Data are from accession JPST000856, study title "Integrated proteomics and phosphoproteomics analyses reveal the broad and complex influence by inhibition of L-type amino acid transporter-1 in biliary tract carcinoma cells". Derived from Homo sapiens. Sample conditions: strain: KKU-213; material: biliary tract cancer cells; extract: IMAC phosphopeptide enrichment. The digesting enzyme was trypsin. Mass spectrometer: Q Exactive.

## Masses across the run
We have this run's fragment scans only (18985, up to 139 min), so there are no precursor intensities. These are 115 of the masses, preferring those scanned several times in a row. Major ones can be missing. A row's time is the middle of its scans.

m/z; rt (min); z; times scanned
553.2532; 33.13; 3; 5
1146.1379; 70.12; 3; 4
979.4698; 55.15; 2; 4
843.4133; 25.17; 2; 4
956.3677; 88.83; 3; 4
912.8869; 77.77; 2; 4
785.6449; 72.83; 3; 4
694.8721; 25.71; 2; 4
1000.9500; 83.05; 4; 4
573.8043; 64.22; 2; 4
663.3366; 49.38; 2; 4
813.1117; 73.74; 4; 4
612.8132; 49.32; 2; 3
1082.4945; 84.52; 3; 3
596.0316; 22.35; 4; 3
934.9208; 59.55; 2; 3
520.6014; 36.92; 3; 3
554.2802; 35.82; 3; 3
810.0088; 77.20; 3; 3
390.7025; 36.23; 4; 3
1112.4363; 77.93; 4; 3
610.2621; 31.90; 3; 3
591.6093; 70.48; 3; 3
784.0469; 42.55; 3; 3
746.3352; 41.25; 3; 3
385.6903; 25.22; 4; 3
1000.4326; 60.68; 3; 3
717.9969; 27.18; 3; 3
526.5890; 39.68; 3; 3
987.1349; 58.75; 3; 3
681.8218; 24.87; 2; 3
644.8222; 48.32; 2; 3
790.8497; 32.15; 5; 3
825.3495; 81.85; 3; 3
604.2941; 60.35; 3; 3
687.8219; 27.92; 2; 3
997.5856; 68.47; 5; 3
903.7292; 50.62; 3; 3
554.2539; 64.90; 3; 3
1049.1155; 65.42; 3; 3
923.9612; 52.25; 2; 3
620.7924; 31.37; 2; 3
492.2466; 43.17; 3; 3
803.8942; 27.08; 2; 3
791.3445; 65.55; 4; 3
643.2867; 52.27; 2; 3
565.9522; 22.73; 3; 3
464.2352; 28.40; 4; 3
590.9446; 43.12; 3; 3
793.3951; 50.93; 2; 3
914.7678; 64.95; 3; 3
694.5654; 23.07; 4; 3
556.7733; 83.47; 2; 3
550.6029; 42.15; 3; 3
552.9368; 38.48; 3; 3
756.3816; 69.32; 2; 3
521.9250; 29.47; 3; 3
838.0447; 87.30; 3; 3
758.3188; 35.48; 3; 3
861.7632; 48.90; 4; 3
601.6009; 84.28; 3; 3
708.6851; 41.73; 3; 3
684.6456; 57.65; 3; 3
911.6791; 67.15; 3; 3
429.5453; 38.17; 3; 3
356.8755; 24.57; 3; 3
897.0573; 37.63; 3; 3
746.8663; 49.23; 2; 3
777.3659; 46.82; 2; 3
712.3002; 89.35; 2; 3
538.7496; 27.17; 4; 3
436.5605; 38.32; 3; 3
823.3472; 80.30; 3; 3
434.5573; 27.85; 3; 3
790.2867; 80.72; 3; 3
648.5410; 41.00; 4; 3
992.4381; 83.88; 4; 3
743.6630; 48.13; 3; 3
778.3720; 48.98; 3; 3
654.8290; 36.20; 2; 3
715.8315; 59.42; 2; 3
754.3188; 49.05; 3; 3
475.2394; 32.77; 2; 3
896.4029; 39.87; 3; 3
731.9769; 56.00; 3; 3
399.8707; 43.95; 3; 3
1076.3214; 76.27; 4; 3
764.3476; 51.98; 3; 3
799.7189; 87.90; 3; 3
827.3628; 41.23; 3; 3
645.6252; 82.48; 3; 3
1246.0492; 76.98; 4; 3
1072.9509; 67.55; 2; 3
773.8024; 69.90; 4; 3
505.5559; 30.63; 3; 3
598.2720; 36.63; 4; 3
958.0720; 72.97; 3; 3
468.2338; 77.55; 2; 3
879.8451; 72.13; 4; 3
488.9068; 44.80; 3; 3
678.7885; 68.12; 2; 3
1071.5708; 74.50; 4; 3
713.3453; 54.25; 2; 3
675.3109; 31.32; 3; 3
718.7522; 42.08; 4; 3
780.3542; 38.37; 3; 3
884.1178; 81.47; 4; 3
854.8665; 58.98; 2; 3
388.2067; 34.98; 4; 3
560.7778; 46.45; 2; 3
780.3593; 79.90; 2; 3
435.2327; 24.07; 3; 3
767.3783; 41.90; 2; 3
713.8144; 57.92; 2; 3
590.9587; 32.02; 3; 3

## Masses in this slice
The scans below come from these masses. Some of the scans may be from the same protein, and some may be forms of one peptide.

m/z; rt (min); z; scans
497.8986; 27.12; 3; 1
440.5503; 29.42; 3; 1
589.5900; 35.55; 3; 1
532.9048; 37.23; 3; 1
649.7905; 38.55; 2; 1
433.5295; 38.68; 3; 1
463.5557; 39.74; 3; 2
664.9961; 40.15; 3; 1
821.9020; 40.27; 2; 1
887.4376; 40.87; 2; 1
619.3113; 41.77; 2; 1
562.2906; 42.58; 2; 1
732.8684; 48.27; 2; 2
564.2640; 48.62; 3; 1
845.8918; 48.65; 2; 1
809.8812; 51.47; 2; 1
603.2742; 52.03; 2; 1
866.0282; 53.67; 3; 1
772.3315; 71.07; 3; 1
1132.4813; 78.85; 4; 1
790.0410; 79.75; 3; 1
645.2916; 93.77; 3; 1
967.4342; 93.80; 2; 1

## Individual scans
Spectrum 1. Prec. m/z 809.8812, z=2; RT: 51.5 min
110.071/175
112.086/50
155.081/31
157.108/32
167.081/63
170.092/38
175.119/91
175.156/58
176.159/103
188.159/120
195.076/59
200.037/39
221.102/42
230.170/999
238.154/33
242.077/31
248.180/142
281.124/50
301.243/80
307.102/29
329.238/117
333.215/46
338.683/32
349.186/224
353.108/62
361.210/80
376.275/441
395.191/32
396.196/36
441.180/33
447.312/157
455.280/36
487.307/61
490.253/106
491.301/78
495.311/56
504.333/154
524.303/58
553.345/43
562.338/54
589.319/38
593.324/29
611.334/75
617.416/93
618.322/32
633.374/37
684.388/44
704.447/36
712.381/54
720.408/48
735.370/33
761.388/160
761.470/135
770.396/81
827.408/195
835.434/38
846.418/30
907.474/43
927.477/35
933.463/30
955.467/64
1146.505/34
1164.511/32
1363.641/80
Assignments: 376.275 = y(1) +K(tmt), 491.301 = y(2) +D, 735.370 = y(4) +ED, 361.210 = b(1) +(tmt)-M, 490.253 = b(2) +E, 589.319 = b(3) +V, 333.215 = a(1), 230.170 = tag ion
Possible identities:
  (tmt)-MEVS(ph)QEDDK(tmt) (55%)

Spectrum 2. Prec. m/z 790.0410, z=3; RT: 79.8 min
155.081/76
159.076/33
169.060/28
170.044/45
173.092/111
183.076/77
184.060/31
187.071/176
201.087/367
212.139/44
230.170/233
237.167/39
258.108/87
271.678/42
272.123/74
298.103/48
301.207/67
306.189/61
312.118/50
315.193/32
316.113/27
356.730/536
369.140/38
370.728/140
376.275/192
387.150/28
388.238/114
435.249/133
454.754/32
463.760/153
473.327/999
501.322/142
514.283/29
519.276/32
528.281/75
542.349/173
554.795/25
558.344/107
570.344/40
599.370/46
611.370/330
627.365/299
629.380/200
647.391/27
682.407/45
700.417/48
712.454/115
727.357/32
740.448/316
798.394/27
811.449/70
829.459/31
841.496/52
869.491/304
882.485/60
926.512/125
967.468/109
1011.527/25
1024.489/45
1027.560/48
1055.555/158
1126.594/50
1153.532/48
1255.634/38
Assignments: none
Possible identities: no reliable match

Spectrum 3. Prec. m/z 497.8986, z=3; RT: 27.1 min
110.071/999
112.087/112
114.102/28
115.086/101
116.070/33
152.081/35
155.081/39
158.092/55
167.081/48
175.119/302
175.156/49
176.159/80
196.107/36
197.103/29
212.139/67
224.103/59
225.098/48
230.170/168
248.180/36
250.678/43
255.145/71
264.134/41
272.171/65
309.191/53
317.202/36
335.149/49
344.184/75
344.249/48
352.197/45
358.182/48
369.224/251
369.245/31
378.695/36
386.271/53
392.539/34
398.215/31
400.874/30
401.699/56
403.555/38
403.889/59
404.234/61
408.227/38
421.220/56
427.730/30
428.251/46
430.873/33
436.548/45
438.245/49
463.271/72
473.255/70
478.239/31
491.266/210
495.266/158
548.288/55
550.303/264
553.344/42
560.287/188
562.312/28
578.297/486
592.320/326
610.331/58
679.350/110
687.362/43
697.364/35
Assignments: 175.119 = y(1) +R, 272.171 = y(2) +P, 369.224 = y(3) +P, 317.202 = b(1) +(tmt)-S, 404.234 = b(2) +S, 491.266 = b(3) +S, 578.297 = b(4) +S, 358.182 = b(5)(2+) +H, 401.699 = b(6)(2+) +S, 158.092 = y(1)-NH3, 255.145 = y(2)-NH3, 352.197 = y(3)-NH3, 438.245 = y(4)-H3PO4, 495.266 = y(5)-H3PO4, 592.320 = y(6)-H3PO4, 679.350 = y(7)-H3PO4, 473.255 = b(3)-H2O, 560.287 = b(4)-H2O, 463.271 = a(3), 550.303 = a(4), 155.081 = internal-PG, 197.103 = internal-SH-CO, 225.098 = internal-SH, 110.071 = immonium H, 112.087 = immonium R-NH3, 230.170 = tag ion
Possible identities:
  (tmt)-SSSSHSPGS(ph)PPR (98%)

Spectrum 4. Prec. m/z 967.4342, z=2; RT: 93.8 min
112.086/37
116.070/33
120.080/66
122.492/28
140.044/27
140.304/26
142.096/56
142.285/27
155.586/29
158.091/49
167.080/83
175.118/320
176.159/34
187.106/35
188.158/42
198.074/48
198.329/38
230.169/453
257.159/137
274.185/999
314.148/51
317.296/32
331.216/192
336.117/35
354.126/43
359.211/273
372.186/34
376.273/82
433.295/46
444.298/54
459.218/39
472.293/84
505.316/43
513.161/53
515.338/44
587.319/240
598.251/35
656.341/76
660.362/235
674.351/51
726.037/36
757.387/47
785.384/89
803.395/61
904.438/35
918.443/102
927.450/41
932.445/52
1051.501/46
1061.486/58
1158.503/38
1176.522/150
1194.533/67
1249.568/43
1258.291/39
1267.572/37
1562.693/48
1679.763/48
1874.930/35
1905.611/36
Assignments: 175.118 = y(1) +R, 274.185 = y(2) +V, 660.362 = y(6), 904.438 = y(8) +ED, 1051.501 = y(9) +F, 359.211 = b(1) +(tmt)-E, 472.293 = b(2) +L, 587.319 = b(3) +D, 158.091 = y(1)-NH3, 257.159 = y(2)-NH3, 372.186 = y(3)-NH3, 459.218 = y(4)-NH3, 1249.568 = y(11)-H3PO4, 656.341 = b(4)-H3PO4, 785.384 = b(5)-H3PO4, 932.445 = b(6)-H3PO4, 1061.486 = b(7)-H3PO4, 1176.522 = b(8)-H3PO4, 1562.693 = b(12)-H3PO4, 331.216 = a(1), 444.298 = a(2), 918.443 = precursor-H3PO4(2+), 112.086 = immonium R-NH3, 120.080 = immonium F, 230.169 = tag ion
Possible identities:
  (tmt)-ELDS(ph)EFEDLASDVR (99%)

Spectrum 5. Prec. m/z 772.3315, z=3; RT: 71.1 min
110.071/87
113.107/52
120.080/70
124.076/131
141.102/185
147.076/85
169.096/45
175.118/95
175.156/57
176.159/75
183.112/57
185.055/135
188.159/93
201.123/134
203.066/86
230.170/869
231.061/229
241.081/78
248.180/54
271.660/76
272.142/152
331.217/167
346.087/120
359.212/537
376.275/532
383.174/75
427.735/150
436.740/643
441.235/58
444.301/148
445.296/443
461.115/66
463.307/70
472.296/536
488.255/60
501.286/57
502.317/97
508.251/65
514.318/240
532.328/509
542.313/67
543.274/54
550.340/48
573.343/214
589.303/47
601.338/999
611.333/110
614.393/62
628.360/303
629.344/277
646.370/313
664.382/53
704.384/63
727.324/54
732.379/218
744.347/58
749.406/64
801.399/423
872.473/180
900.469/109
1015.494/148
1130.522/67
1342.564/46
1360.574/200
Assignments: 376.275 = y(1) +K(tmt), 543.274 = y(2) +S(ph), 272.142 = y(2)(2+), 744.347 = y(4) +NS, 359.212 = b(1) +(tmt)-E, 472.296 = b(2) +I, 601.338 = b(3) +E, 732.379 = b(4) +M, 445.296 = y(2)-H3PO4, 532.328 = y(3)-H3PO4, 646.370 = y(4)-H3PO4, 727.324 = y(4)-NH3, 801.399 = b(5)-H3PO4, 900.469 = b(6)-H3PO4, 1015.494 = b(7)-H3PO4, 1130.522 = b(8)-H3PO4, 1360.574 = b(10)-H3PO4, 331.217 = a(1), 444.301 = a(2), 573.343 = a(3), 704.384 = a(4), 203.066 = internal-DD-CO, 231.061 = internal-DD, 346.087 = internal-DDD, 461.115 = internal-DDDD, 230.170 = tag ion
Possible identities:
  (tmt)-EIEMS(ph)VDDDDINSS(ph)K(tmt) (95%)

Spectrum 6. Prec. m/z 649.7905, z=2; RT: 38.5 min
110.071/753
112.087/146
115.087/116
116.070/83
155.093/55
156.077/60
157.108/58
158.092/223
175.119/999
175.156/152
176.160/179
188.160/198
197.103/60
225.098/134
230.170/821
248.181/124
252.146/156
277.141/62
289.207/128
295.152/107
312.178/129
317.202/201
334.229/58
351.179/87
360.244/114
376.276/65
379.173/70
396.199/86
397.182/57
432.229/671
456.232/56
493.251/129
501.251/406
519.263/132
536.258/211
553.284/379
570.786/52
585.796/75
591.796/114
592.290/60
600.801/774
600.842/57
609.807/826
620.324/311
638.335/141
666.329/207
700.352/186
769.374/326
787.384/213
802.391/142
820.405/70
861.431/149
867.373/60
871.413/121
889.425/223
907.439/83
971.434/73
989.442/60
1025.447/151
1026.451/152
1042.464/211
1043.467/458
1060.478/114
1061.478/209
Assignments: 175.119 = y(1) +R, 312.178 = y(2) +H, 456.232 = y(4) +GS, 553.284 = y(5) +P, 700.352 = y(6) +F, 317.202 = b(1) +(tmt)-S, 432.229 = b(2) +D, 157.108 = y(1)-H2O, 158.092 = y(1)-NH3, 295.152 = y(2)-NH3, 536.258 = y(5)-NH3, 769.374 = y(7)-H3PO4, 501.251 = b(3)-H3PO4, 802.391 = b(6)-H3PO4, 889.425 = b(7)-H3PO4, 289.207 = a(1), 600.801 = precursor-H3PO4(2+), 197.103 = internal-SH-CO, 225.098 = internal-SH, 379.173 = internal-PGSH, 110.071 = immonium H, 112.087 = immonium R-NH3, 230.170 = tag ion
Possible identities:
  (tmt)-SDS(ph)FPGSHR (99%)

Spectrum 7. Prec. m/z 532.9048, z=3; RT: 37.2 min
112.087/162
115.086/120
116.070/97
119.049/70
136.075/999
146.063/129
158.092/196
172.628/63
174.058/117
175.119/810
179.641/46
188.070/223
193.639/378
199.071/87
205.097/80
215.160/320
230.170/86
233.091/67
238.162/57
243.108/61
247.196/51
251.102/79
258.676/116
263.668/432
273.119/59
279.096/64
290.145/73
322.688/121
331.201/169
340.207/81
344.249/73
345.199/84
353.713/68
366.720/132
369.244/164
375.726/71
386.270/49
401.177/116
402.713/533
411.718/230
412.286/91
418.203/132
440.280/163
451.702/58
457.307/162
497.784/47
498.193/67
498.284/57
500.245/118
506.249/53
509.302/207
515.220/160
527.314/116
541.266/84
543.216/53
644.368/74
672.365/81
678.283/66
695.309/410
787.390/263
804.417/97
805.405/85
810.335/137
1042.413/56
Assignments: 175.119 = y(1) +R, 290.145 = y(2) +D, 418.203 = y(3) +Q, 695.309 = y(5) +YN, 810.335 = y(6) +D, 386.270 = b(1) +(tmt)-R, 193.639 = b(1)(2+), 457.307 = b(2) +A, 451.702 = b(5)(2+) +S(ph)YD, 158.092 = y(1)-NH3, 273.119 = y(2)-NH3, 401.177 = y(3)-NH3, 515.220 = y(4)-NH3, 678.283 = y(5)-NH3, 1042.413 = y(8)-H3PO4, 440.280 = b(2)-NH3, 263.668 = b(3)-H3PO4(2+), 345.199 = b(4)-H3PO4(2+), 804.417 = b(5)-H3PO4, 402.713 = b(5)-H3PO4(2+), 541.266 = b(7)-H3PO4(2+), 500.245 = precursor-H3PO4(3+), 243.108 = internal-NQ, 251.102 = internal-YD-CO, 279.096 = internal-YD, 112.087 = immonium R-NH3, 136.075 = immonium Y, 230.170 = tag ion
Possible identities:
  (tmt)-RAS(ph)YDYNQDR (99%)

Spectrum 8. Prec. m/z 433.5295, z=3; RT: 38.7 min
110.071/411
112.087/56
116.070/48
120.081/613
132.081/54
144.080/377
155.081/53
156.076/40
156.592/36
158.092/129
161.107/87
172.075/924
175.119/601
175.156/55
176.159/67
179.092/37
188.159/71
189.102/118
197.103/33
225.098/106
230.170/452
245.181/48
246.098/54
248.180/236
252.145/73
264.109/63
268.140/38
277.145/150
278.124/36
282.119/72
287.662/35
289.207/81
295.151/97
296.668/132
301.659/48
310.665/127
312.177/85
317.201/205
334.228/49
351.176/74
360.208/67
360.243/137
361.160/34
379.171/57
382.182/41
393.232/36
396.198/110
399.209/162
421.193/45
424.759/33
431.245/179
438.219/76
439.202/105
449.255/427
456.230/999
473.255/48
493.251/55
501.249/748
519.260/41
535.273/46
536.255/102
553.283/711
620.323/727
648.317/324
Same neutral mass as scan 6, at another charge and at about the same time. Recurring here: that scan's b(1), y(1), y(2), y(4) and y(5).
Assignments: 175.119 = y(1) +R, 312.177 = y(2) +H, 156.592 = y(2)(2+), 399.209 = y(3) +S, 456.230 = y(4) +G, 553.283 = y(5) +P, 277.145 = y(5)(2+), 317.201 = b(1) +(tmt)-S, 158.092 = y(1)-NH3, 295.151 = y(2)-NH3, 382.182 = y(3)-NH3, 438.219 = y(4)-H2O, 439.202 = y(4)-NH3, 535.273 = y(5)-H2O, 536.255 = y(5)-NH3, 268.140 = y(5)-H2O(2+), 501.249 = b(3)-H3PO4, 648.317 = b(4)-H3PO4, 289.207 = a(1), 155.081 = internal-PG, 197.103 = internal-SH-CO, 225.098 = internal-SH, 264.109 = internal-GSH-H2O, 282.119 = internal-GSH, 379.171 = internal-PGSH, 110.071 = immonium H, 112.087 = immonium R-NH3, 120.081 = immonium F, 230.170 = tag ion
Possible identities:
  (tmt)-SDS(ph)FPGSHR (98%)

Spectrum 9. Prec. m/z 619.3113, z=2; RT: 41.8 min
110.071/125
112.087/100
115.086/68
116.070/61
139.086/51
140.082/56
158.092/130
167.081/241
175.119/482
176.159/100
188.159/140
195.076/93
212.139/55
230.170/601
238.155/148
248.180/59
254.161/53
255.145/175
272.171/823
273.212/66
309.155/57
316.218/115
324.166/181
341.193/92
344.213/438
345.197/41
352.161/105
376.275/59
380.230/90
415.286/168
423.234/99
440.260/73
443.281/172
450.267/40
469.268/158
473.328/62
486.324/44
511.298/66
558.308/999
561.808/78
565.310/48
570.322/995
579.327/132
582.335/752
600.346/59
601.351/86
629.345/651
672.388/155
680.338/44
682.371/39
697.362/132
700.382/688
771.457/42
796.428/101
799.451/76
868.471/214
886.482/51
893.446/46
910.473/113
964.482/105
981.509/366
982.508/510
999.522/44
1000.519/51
Assignments: 175.119 = y(1) +R, 272.171 = y(2) +P, 344.213 = b(1) +(tmt)-N, 443.281 = b(2) +V, 558.308 = b(3) +D, 629.345 = b(4) +A, 700.382 = b(5) +A, 799.451 = b(6) +V, 158.092 = y(1)-NH3, 254.161 = y(2)-H2O, 255.145 = y(2)-NH3, 341.193 = y(3)-H3PO4, 440.260 = y(4)-H3PO4, 511.298 = y(5)-H3PO4, 582.335 = y(6)-H3PO4, 697.362 = y(7)-H3PO4, 796.428 = y(8)-H3PO4, 682.371 = b(5)-H2O, 868.471 = b(7)-H3PO4, 316.218 = a(1), 415.286 = a(2), 601.351 = a(4), 672.388 = a(5), 771.457 = a(6), 570.322 = precursor-H3PO4(2+), 112.087 = immonium R-NH3, 230.170 = tag ion
Possible identities:
  (tmt)-NVDAAVS(ph)PR (99%)

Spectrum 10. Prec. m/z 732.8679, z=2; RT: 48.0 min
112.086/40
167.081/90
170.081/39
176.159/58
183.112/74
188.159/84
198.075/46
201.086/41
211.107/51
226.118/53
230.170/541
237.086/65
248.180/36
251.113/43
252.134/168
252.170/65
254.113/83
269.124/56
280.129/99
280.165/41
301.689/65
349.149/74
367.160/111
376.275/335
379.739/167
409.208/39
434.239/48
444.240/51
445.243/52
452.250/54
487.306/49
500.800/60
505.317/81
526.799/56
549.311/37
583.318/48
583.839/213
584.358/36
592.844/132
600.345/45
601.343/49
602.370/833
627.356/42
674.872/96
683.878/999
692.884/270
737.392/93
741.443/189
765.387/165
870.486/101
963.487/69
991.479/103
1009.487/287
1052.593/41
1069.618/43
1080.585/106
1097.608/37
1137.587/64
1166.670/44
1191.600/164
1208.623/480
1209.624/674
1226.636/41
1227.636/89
Assignments: 376.275 = y(1) +K(tmt), 505.317 = y(2) +E, 602.370 = y(3) +P, 500.800 = y(6)(2+) +LER, 201.086 = b(2) +(ac)-AS, 487.306 = y(2)-H2O, 584.358 = y(3)-H2O, 741.443 = y(4)-NH3, 870.486 = y(5)-NH3, 1069.618 = y(7)-H3PO4, 1166.670 = y(8)-H3PO4, 583.839 = y(8)-H3PO4(2+), 627.356 = y(9)-H3PO4(2+), 280.129 = b(3)-H2O, 367.160 = b(4)-H3PO4, 765.387 = b(7)-H3PO4, 991.479 = b(9)-H3PO4, 683.878 = precursor-H3PO4(2+), 112.086 = immonium R-NH3, 230.170 = tag ion
Possible identities:
  (ac)-ASPS(ph)LERPEK(tmt) (85%)
  (ac)-AS(ph)PSLERPEK(tmt) (15%)
Positional isomers that this scan does not fully resolve.

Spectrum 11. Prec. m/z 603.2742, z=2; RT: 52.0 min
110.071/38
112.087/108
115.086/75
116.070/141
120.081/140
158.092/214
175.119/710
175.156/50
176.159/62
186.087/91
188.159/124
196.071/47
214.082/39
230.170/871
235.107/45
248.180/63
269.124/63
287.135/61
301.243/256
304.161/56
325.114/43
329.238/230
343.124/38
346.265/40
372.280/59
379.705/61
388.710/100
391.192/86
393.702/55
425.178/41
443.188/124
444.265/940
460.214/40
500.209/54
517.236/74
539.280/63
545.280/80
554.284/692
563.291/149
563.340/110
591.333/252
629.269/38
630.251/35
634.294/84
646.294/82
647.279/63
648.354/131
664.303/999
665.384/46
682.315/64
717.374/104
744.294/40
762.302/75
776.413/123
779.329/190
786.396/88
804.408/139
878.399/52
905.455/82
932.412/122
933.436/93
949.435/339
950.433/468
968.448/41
Assignments: 175.119 = y(1) +R, 304.161 = y(2) +E, 391.192 = y(3) +S, 329.238 = b(1) +(tmt)-V, 444.265 = b(2) +D, 591.333 = b(3) +F, 648.354 = b(4) +G, 158.092 = y(1)-NH3, 287.135 = y(2)-NH3, 460.214 = y(4)-H3PO4, 517.236 = y(5)-H3PO4, 664.303 = y(6)-H3PO4, 779.329 = y(7)-H3PO4, 717.374 = b(5)-H3PO4, 804.408 = b(6)-H3PO4, 301.243 = a(1), 563.340 = a(3), 554.284 = precursor-H3PO4(2+), 112.087 = immonium R-NH3, 120.081 = immonium F, 230.170 = tag ion
Possible identities:
  (tmt)-VDFGS(ph)SER (90%)
  (tmt)-VDFGSS(ph)ER (5%)
Positional isomers that this scan does not fully resolve.

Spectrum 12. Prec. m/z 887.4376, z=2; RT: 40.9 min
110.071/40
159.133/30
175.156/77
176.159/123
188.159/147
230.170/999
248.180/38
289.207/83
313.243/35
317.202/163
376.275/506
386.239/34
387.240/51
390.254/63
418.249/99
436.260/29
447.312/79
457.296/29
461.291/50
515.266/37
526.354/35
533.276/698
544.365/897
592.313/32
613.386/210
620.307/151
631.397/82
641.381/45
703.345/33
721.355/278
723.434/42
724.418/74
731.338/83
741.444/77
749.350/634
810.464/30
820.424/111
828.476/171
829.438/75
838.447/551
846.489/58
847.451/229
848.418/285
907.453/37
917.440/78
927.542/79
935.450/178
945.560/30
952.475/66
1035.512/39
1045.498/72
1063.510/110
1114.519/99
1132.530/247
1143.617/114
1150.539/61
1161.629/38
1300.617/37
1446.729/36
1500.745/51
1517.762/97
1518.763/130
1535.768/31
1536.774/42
Assignments: 376.275 = y(1) +K(tmt), 447.312 = y(2) +A, 544.365 = y(3) +P, 317.202 = b(1) +(tmt)-S, 418.249 = b(2) +T, 533.276 = b(3) +D, 620.307 = b(4) +S, 749.350 = b(5) +E, 848.418 = b(6) +V, 935.450 = b(7) +S, 1063.510 = b(8) +Q, 526.354 = y(3)-H2O, 613.386 = y(4)-H3PO4, 741.444 = y(5)-H3PO4, 828.476 = y(6)-H3PO4, 927.542 = y(7)-H3PO4, 1143.617 = y(9)-H3PO4, 515.266 = b(3)-H2O, 731.338 = b(5)-H2O, 917.440 = b(7)-H2O, 1045.498 = b(8)-H2O, 1132.530 = b(9)-H3PO4, 1300.617 = b(11)-H3PO4, 289.207 = a(1), 390.254 = a(2), 592.313 = a(4), 721.355 = a(5), 820.424 = a(6), 907.453 = a(7), 1035.512 = a(8), 838.447 = precursor-H3PO4(2+), 230.170 = tag ion
Possible identities:
  (tmt)-STDSEVSQS(ph)PAK(tmt) (99%)

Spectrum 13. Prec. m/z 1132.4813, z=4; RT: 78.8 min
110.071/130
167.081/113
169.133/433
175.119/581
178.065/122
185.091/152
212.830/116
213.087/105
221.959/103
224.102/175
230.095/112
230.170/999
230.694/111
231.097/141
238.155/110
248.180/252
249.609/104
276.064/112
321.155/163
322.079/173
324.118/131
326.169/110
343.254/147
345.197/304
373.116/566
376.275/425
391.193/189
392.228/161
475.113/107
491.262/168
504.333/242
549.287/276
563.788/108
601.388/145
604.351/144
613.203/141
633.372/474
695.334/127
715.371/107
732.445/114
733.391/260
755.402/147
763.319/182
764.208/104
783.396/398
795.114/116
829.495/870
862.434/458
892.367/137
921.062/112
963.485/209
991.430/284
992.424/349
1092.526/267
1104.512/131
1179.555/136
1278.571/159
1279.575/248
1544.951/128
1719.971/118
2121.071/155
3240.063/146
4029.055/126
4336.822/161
Assignments: 175.119 = y(1) +R, 391.193 = y(3) +TD, 763.319 = y(6) +EEN, 892.367 = y(7) +E, 991.430 = y(8) +V, 1104.512 = y(9) +I, 1278.571 = y(11) +SS, 343.254 = b(1) +(tmt)-L, 604.351 = b(4) +SSS, 733.391 = b(5) +E, 862.434 = b(6) +E, 963.485 = b(7) +T, 1092.526 = b(8) +E, 1179.555 = b(9) +S, 373.116 = internal-PC(cam)D, 230.170 = tag ion, 1279.575 = y(11)+i
Possible identities:
  (tmt)-LSSSEETESTQC(cam)C(cam)PGSPVAQTES(ph)PC(cam)DLSSIVEEENTDR at M+2 (35%)
  (tmt)-LSSSEETESTQC(cam)C(cam)PGS(ph)PVAQTESPC(cam)DLSSIVEEENTDR at M+2 (35%)
  (tmt)-LSSSEETEST(ph)QC(cam)C(cam)PGSPVAQTESPC(cam)DLSSIVEEENTDR at M+2 (10%)
  (tmt)-LSSSEETESTQC(cam)C(cam)PGSPVAQT(ph)ESPC(cam)DLSSIVEEENTDR at M+2 (5%)
Positional isomers that this scan does not fully resolve.

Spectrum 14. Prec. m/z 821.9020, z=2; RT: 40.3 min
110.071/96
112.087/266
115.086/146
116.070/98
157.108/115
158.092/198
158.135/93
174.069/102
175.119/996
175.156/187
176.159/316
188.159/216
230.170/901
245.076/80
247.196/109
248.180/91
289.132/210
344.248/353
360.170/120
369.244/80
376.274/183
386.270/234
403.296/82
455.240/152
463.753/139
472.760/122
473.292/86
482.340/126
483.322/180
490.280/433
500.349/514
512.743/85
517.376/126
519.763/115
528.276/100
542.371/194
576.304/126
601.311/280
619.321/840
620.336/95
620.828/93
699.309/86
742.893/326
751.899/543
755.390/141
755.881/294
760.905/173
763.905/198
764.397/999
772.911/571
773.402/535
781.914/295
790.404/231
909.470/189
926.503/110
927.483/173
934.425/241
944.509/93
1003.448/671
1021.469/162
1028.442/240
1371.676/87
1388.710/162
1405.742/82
Assignments: 175.119 = y(1) +R, 490.280 = y(4) +LAM, 619.321 = y(5) +E, 934.425 = y(8) +AED, 386.270 = b(1) +(tmt)-R, 542.371 = b(2) +R, 512.743 = b(6)(2+), 157.108 = y(1)-H2O, 158.092 = y(1)-NH3, 289.132 = y(2)-NH3, 360.170 = y(3)-NH3, 601.311 = y(5)-H2O, 1003.448 = y(9)-H3PO4, 926.503 = b(6)-H3PO4, 463.753 = b(6)-H3PO4(2+), 528.276 = b(7)-H3PO4(2+), 620.336 = b(9)-H3PO4(2+), 772.911 = precursor-H3PO4(2+), 112.087 = immonium R-NH3, 230.170 = tag ion
Possible identities:
  (tmt)-RRS(ph)AEDELAMR (99%)

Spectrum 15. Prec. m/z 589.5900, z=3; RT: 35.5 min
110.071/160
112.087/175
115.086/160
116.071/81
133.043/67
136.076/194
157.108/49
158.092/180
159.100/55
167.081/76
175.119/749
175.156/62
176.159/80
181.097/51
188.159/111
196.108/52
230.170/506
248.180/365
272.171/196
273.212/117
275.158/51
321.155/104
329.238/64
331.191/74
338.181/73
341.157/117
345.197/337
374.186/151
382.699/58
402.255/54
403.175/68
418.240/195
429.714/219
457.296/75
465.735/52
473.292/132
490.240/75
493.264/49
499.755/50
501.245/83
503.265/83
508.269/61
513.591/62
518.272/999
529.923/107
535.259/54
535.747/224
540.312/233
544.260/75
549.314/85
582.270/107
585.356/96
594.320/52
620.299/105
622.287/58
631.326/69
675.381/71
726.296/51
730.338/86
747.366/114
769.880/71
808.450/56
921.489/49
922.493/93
Assignments: 175.119 = y(1) +R, 338.181 = y(2) +Y, 582.270 = y(4) +PM(ox), 345.197 = b(1) +(tmt)-D, 747.366 = b(4) +MRD, 374.186 = b(4)(2+), 157.108 = y(1)-H2O, 158.092 = y(1)-NH3, 321.155 = y(2)-NH3, 518.272 = y(4)-CH4SO, 730.338 = b(4)-NH3, 544.260 = b(7)-H3PO4(2+), 403.175 = internal-MRD, 112.087 = immonium R-NH3, 136.076 = immonium Y, 230.170 = tag ion
Possible identities:
  (tmt)-DMRDS(ph)RDPM(ox)YR (99%)

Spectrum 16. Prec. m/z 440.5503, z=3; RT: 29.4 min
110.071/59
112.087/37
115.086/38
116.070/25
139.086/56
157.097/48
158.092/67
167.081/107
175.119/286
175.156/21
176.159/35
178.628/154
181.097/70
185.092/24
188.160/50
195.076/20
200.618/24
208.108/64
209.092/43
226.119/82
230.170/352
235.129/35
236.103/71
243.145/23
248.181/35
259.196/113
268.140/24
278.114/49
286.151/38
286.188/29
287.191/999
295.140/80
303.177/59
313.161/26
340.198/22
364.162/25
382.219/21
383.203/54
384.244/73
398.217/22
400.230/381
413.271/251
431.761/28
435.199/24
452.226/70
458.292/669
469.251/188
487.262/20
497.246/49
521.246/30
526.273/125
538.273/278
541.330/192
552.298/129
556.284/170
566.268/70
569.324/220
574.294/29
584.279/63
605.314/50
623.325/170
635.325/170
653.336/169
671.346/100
Assignments: 175.119 = y(1) +R, 303.177 = y(2) +Q, 400.230 = y(3) +P, 200.618 = y(3)(2+), 287.191 = b(1) +(tmt)-G, 384.244 = b(2) +P, 569.324 = b(4) +GQ, 158.092 = y(1)-NH3, 286.151 = y(2)-NH3, 382.219 = y(3)-H2O, 383.203 = y(3)-NH3, 469.251 = y(4)-H3PO4, 235.129 = y(4)-H3PO4(2+), 556.284 = y(5)-H3PO4, 653.336 = y(6)-H3PO4, 552.298 = b(4)-NH3, 259.196 = a(1), 413.271 = a(3), 541.330 = a(4), 157.097 = internal-PS-CO, 167.081 = internal-PS-H2O, 185.092 = internal-PS, 226.119 = internal-QP, 112.087 = immonium R-NH3, 230.170 = tag ion
Possible identities:
  (tmt)-GPGQPSS(ph)PQR (90%)
  (tmt)-GPGQPS(ph)SPQR (10%)
Positional isomers that this scan does not fully resolve.

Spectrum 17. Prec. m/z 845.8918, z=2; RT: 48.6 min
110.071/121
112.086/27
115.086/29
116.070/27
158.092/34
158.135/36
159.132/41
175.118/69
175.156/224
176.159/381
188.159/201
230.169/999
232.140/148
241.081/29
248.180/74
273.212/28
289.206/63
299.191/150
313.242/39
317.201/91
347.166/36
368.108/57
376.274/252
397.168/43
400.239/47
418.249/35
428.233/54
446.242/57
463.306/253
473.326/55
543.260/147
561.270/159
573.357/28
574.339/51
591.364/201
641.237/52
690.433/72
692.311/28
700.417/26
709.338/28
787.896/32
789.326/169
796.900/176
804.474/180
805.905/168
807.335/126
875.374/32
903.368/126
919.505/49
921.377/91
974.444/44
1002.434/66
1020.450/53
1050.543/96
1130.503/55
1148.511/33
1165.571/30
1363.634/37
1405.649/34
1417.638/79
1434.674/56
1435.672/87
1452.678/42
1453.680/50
Assignments: 376.274 = y(1) +K(tmt), 463.306 = y(2) +S, 591.364 = y(3) +Q, 690.433 = y(4) +V, 804.474 = y(5) +N, 919.505 = y(6) +D, 1050.543 = y(7) +M, 1165.571 = y(8) +D, 397.168 = b(1) +(tmt)-S(ph), 641.237 = b(3) +ED, 573.357 = y(3)-H2O, 574.339 = y(3)-NH3, 428.233 = b(2)-H3PO4, 543.260 = b(3)-H3PO4, 789.326 = b(5)-H3PO4, 903.368 = b(6)-H3PO4, 1002.434 = b(7)-H3PO4, 1130.503 = b(8)-H3PO4, 796.900 = precursor-H3PO4(2+), 230.169 = tag ion
Possible identities:
  (tmt)-S(ph)EDMDNVQSK(tmt) (99%)

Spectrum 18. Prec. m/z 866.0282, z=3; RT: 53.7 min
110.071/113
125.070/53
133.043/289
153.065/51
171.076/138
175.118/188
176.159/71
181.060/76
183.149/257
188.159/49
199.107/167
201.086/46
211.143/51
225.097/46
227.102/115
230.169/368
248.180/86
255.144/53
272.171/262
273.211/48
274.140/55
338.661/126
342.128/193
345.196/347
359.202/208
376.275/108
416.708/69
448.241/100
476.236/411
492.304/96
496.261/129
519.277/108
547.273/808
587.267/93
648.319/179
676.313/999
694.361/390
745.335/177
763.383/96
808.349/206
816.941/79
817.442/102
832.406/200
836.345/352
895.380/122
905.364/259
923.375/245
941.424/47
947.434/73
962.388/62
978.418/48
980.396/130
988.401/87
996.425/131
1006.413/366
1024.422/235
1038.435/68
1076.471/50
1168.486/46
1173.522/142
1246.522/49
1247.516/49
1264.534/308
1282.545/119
Assignments: 175.118 = y(1) +R, 272.171 = y(2) +P, 359.202 = y(3) +S, 496.261 = y(4) +H, 694.361 = y(6) +PT, 345.196 = b(1) +(tmt)-D, 476.236 = b(2) +M, 547.273 = b(3) +A, 676.313 = b(4) +E, 836.345 = b(5) +C(cam), 923.375 = b(6) +S, 1024.422 = b(7) +T, 255.144 = y(2)-NH3, 763.383 = y(7)-H3PO4, 1038.435 = y(9)-H3PO4, 1264.534 = y(11)-H3PO4, 905.364 = b(6)-H2O, 1006.413 = b(7)-H2O, 448.241 = a(2), 519.277 = a(3), 648.319 = a(4), 808.349 = a(5), 895.380 = a(6), 996.425 = a(7), 183.149 = internal-PL-CO, 199.107 = internal-TP, 201.086 = internal-AE, 211.143 = internal-PL, 225.097 = internal-HS, 227.102 = internal-PE, 342.128 = internal-PED, 110.071 = immonium H, 133.043 = immonium C(cam), 230.169 = tag ion
Possible identities:
  (tmt)-DMAEC(cam)STPLPEDC(cam)S(ph)PTHSPR (98%)

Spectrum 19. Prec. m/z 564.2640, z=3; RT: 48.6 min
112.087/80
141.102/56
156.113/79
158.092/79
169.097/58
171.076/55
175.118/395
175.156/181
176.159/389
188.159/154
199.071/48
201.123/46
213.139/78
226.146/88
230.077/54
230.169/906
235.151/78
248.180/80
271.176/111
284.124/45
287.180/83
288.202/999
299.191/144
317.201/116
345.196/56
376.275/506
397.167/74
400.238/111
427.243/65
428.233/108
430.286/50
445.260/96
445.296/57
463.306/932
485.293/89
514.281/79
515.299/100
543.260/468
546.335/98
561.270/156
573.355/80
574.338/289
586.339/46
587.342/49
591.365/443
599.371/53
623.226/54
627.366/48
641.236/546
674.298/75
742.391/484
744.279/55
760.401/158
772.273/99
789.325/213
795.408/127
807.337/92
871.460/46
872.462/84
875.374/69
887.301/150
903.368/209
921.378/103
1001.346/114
The same neutral mass as scan 17, at another charge and at about the same time. Recurring here: scan 17's b(1), b(3), y(1), y(2) and y(3).
Assignments: 376.275 = y(1) +K(tmt), 463.306 = y(2) +S, 591.365 = y(3) +Q, 397.167 = b(1) +(tmt)-S(ph), 641.236 = b(3) +ED, 772.273 = b(4) +M, 887.301 = b(5) +D, 1001.346 = b(6) +N, 445.296 = y(2)-H2O, 573.355 = y(3)-H2O, 574.338 = y(3)-NH3, 287.180 = y(3)-H2O(2+), 428.233 = b(2)-H3PO4, 543.260 = b(3)-H3PO4, 623.226 = b(3)-H2O, 674.298 = b(4)-H3PO4, 789.325 = b(5)-H3PO4, 903.368 = b(6)-H3PO4, 744.279 = a(4), 230.077 = internal-DN, 230.169 = tag ion
Possible identities:
  (tmt)-S(ph)EDMDNVQSK(tmt) (99%)

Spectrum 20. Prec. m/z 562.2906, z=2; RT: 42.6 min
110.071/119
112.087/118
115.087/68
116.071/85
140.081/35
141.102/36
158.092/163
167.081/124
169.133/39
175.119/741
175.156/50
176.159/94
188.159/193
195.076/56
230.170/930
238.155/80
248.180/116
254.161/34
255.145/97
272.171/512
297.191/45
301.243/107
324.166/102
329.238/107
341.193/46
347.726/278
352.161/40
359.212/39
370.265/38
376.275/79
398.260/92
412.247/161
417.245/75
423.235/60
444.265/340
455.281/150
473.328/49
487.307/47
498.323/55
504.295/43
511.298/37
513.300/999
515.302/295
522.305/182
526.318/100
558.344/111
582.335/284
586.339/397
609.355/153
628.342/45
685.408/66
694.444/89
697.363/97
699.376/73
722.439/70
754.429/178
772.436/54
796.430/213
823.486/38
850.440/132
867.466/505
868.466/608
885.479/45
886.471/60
Compared with scan 9, this peptide measures about 114.04 Da lighter. Shared peaks include that scan's y(1) and y(2). Moved by the same mass: that scan's b(2) to 329.238 (b(1) here), b(3) to 444.265 (b(2) here), b(4) to 515.302 (b(3) here), b(5) to 586.339 (b(4) here), b(6) to 685.408 (b(5) here).
Assignments: 175.119 = y(1) +R, 272.171 = y(2) +P, 329.238 = b(1) +(tmt)-V, 444.265 = b(2) +D, 515.302 = b(3) +A, 586.339 = b(4) +A, 685.408 = b(5) +V, 158.092 = y(1)-NH3, 254.161 = y(2)-H2O, 255.145 = y(2)-NH3, 341.193 = y(3)-H3PO4, 511.298 = y(5)-H3PO4, 582.335 = y(6)-H3PO4, 697.363 = y(7)-H3PO4, 754.429 = b(6)-H3PO4, 301.243 = a(1), 487.307 = a(3), 558.344 = a(4), 513.300 = precursor-H3PO4(2+), 112.087 = immonium R-NH3, 230.170 = tag ion
Possible identities:
  (tmt)-VDAAVS(ph)PR (99%)

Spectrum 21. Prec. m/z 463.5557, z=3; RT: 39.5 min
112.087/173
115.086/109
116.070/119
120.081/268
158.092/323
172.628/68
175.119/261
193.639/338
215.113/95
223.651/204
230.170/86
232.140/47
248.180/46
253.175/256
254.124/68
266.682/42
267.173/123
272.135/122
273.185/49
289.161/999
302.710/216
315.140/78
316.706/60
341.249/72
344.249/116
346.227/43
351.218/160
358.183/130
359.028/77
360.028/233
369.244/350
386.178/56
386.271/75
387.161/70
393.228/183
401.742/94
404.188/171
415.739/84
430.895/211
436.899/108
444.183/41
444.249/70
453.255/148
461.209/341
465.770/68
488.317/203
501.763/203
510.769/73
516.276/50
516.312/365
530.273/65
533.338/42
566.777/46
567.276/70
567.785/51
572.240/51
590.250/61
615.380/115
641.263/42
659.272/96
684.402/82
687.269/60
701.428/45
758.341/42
Assignments: 175.119 = y(1) +R, 232.140 = y(2) +G, 289.161 = y(3) +G, 404.188 = y(4) +D, 461.209 = y(5) +G, 590.250 = y(6) +E, 386.271 = b(1) +(tmt)-R, 193.639 = b(1)(2+), 533.338 = b(2) +F, 267.173 = b(2)(2+), 316.706 = b(3)(2+) +V, 158.092 = y(1)-NH3, 215.113 = y(2)-NH3, 272.135 = y(3)-NH3, 386.178 = y(4)-H2O, 387.161 = y(4)-NH3, 444.183 = y(5)-NH3, 572.240 = y(6)-H2O, 659.272 = y(7)-H3PO4, 758.341 = y(8)-H3PO4, 516.312 = b(2)-NH3, 615.380 = b(3)-NH3, 701.428 = b(4)-H3PO4, 351.218 = b(4)-H3PO4(2+), 415.739 = b(5)-H3PO4(2+), 444.249 = b(6)-H3PO4(2+), 501.763 = b(7)-H3PO4(2+), 530.273 = b(8)-H3PO4(2+), 430.895 = precursor-H3PO4(3+), 112.087 = immonium R-NH3, 120.081 = immonium F, 230.170 = tag ion
Possible identities:
  (tmt)-RFVS(ph)EGDGGR (99%)

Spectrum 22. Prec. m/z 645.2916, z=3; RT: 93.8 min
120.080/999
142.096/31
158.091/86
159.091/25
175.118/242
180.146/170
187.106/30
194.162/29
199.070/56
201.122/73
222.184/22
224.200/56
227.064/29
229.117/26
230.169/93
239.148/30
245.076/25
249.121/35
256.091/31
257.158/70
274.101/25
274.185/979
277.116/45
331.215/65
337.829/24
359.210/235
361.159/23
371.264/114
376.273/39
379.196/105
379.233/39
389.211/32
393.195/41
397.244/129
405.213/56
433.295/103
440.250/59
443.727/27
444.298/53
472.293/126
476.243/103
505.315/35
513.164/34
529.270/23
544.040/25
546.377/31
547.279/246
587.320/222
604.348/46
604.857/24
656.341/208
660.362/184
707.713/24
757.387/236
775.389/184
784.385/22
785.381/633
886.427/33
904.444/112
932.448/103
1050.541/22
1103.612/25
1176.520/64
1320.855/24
Same neutral mass as scan 4, in a different charge state and at about the same time. The peaks in common include that scan's b(1), b(2), b(3), y(1), y(2) and y(6).
Assignments: 175.118 = y(1) +R, 274.185 = y(2) +V, 389.211 = y(3) +D, 476.243 = y(4) +S, 547.279 = y(5) +A, 660.362 = y(6) +L, 775.389 = y(7) +D, 359.210 = b(1) +(tmt)-E, 472.293 = b(2) +L, 587.320 = b(3) +D, 158.091 = y(1)-NH3, 257.158 = y(2)-NH3, 529.270 = y(5)-H2O, 379.196 = y(7)-H2O(2+), 886.427 = y(8)-H2O, 656.341 = b(4)-H3PO4, 785.381 = b(5)-H3PO4, 932.448 = b(6)-H3PO4, 1176.520 = b(8)-H3PO4, 331.215 = a(1), 444.298 = a(2), 201.122 = internal-LD-CO, 227.064 = internal-ED-H2O, 229.117 = internal-LD, 245.076 = internal-ED, 249.121 = internal-EF-CO, 256.091 = internal-ASD-H2O, 274.101 = internal-ASD, 277.116 = internal-EF, 120.080 = immonium F, 230.169 = tag ion
Possible identities:
  (tmt)-ELDS(ph)EFEDLASDVR (99%)

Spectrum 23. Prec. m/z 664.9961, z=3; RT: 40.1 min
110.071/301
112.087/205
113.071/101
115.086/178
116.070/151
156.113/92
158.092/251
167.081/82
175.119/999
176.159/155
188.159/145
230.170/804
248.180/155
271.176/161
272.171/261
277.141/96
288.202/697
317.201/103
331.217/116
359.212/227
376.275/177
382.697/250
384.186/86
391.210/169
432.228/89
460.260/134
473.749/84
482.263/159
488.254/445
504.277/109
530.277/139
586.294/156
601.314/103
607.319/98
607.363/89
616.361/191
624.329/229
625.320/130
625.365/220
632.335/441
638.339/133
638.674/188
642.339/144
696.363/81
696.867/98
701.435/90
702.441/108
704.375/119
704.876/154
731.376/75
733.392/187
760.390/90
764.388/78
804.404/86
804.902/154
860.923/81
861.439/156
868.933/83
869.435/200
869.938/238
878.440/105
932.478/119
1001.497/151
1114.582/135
Assignments: 175.119 = y(1) +R, 288.202 = y(2) +L, 504.277 = y(4) +SE, 632.335 = y(5) +Q, 760.390 = y(6) +Q, 861.439 = y(7) +T, 932.478 = y(8) +A, 359.212 = b(1) +(tmt)-E, 488.254 = b(2) +E, 391.210 = b(4)(2+) +HR, 158.092 = y(1)-NH3, 271.176 = y(2)-NH3, 1001.497 = y(9)-H3PO4, 1114.582 = y(10)-H3PO4, 704.375 = y(12)-H3PO4(2+), 764.388 = b(4)-NH3, 382.697 = b(4)-NH3(2+), 482.263 = b(6)-H3PO4(2+), 696.363 = b(10)-H3PO4(2+), 804.404 = b(12)-H3PO4(2+), 331.217 = a(1), 460.260 = a(2), 110.071 = immonium H, 112.087 = immonium R-NH3, 230.170 = tag ion, 696.867 = b(10)-H3PO4(2+)+i, 704.876 = y(12)-H3PO4(2+)+i, 804.902 = b(12)-H3PO4(2+)+i
Possible identities:
  (tmt)-EEHRLS(ph)ATQQSELR (99%)

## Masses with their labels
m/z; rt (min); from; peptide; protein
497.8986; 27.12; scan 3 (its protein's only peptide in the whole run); (tmt)-SSSSHSPGS(ph)PPR; ATP7B (rests on one peptide)
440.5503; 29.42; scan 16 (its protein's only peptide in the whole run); (tmt)-GPGQPSS(ph)PQR (site uncertain); CD2BP2 (rests on one peptide)
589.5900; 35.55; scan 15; (tmt)-DMRDS(ph)RDPM(ox)YR; NCOA5
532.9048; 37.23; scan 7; (tmt)-RAS(ph)YDYNQDR; SPEN
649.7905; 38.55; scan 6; (tmt)-SDS(ph)FPGSHR; ARHGEF5
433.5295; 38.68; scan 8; (tmt)-SDS(ph)FPGSHR; ARHGEF5
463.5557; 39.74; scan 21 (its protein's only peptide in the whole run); (tmt)-RFVS(ph)EGDGGR; PDCD4 (rests on one peptide)
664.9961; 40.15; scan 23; (tmt)-EEHRLS(ph)ATQQSELR; ARHGEF5 (or a close relative)
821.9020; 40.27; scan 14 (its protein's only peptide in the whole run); (tmt)-RRS(ph)AEDELAMR; EXOSC2 (rests on one peptide)
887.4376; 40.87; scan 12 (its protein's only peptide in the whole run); (tmt)-STDSEVSQS(ph)PAK(tmt); CNOT3 (rests on one peptide)
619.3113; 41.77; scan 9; (tmt)-NVDAAVS(ph)PR; SPEN
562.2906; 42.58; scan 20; (tmt)-VDAAVS(ph)PR; SPEN
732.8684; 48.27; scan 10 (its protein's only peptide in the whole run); (ac)-ASPS(ph)LERPEK(tmt) (site uncertain); KRR1 (rests on one peptide)
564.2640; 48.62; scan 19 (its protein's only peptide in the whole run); (tmt)-S(ph)EDMDNVQSK(tmt); ATF7IP (rests on one peptide)
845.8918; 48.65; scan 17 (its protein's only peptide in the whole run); (tmt)-S(ph)EDMDNVQSK(tmt); ATF7IP (rests on one peptide)
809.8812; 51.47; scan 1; (tmt)-MEVS(ph)QEDDK(tmt) (uncertain); CIT (or a close relative), if the peptide is right
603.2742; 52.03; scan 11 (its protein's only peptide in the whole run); (tmt)-VDFGS(ph)SER (site uncertain); ARHGAP27 (rests on one peptide)
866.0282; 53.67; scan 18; (tmt)-DMAEC(cam)STPLPEDC(cam)S(ph)PTHSPR; AKAP13
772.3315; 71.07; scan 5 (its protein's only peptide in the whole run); (tmt)-EIEMS(ph)VDDDDINSS(ph)K(tmt); ANLN (rests on one peptide)
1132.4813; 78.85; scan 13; (tmt)-LSSSEETESTQC(cam)C(cam)PGSPVAQTES(ph)PC(cam)DLSSIVEEENTDR at M+2 (site uncertain); AKAP13
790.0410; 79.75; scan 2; not assigned; -
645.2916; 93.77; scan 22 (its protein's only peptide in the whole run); (tmt)-ELDS(ph)EFEDLASDVR; PDZD8 (rests on one peptide)
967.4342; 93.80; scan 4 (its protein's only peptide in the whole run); (tmt)-ELDS(ph)EFEDLASDVR; PDZD8 (rests on one peptide)

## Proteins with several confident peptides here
- Scans 6, 8 and 23: 2 peptides of Rho guanine nucleotide exchange factor 5 (ARHGEF5, Q12774). These scans cover residues 52-65 and 604-612 of its 1597 residues. 1 of the peptides could also come from a close relative.
- Scans 7, 9 and 20: 3 peptides of Msx2-interacting protein (SPEN, Q96T58). These scans cover residues 621-630 and 2095-2103 of its 3664 residues.
- Scans 13 and 18: 2 peptides of A-kinase anchor protein 13 (AKAP13, Q12802). These scans cover residues 330-367 and 2385-2404 of its 2813 residues.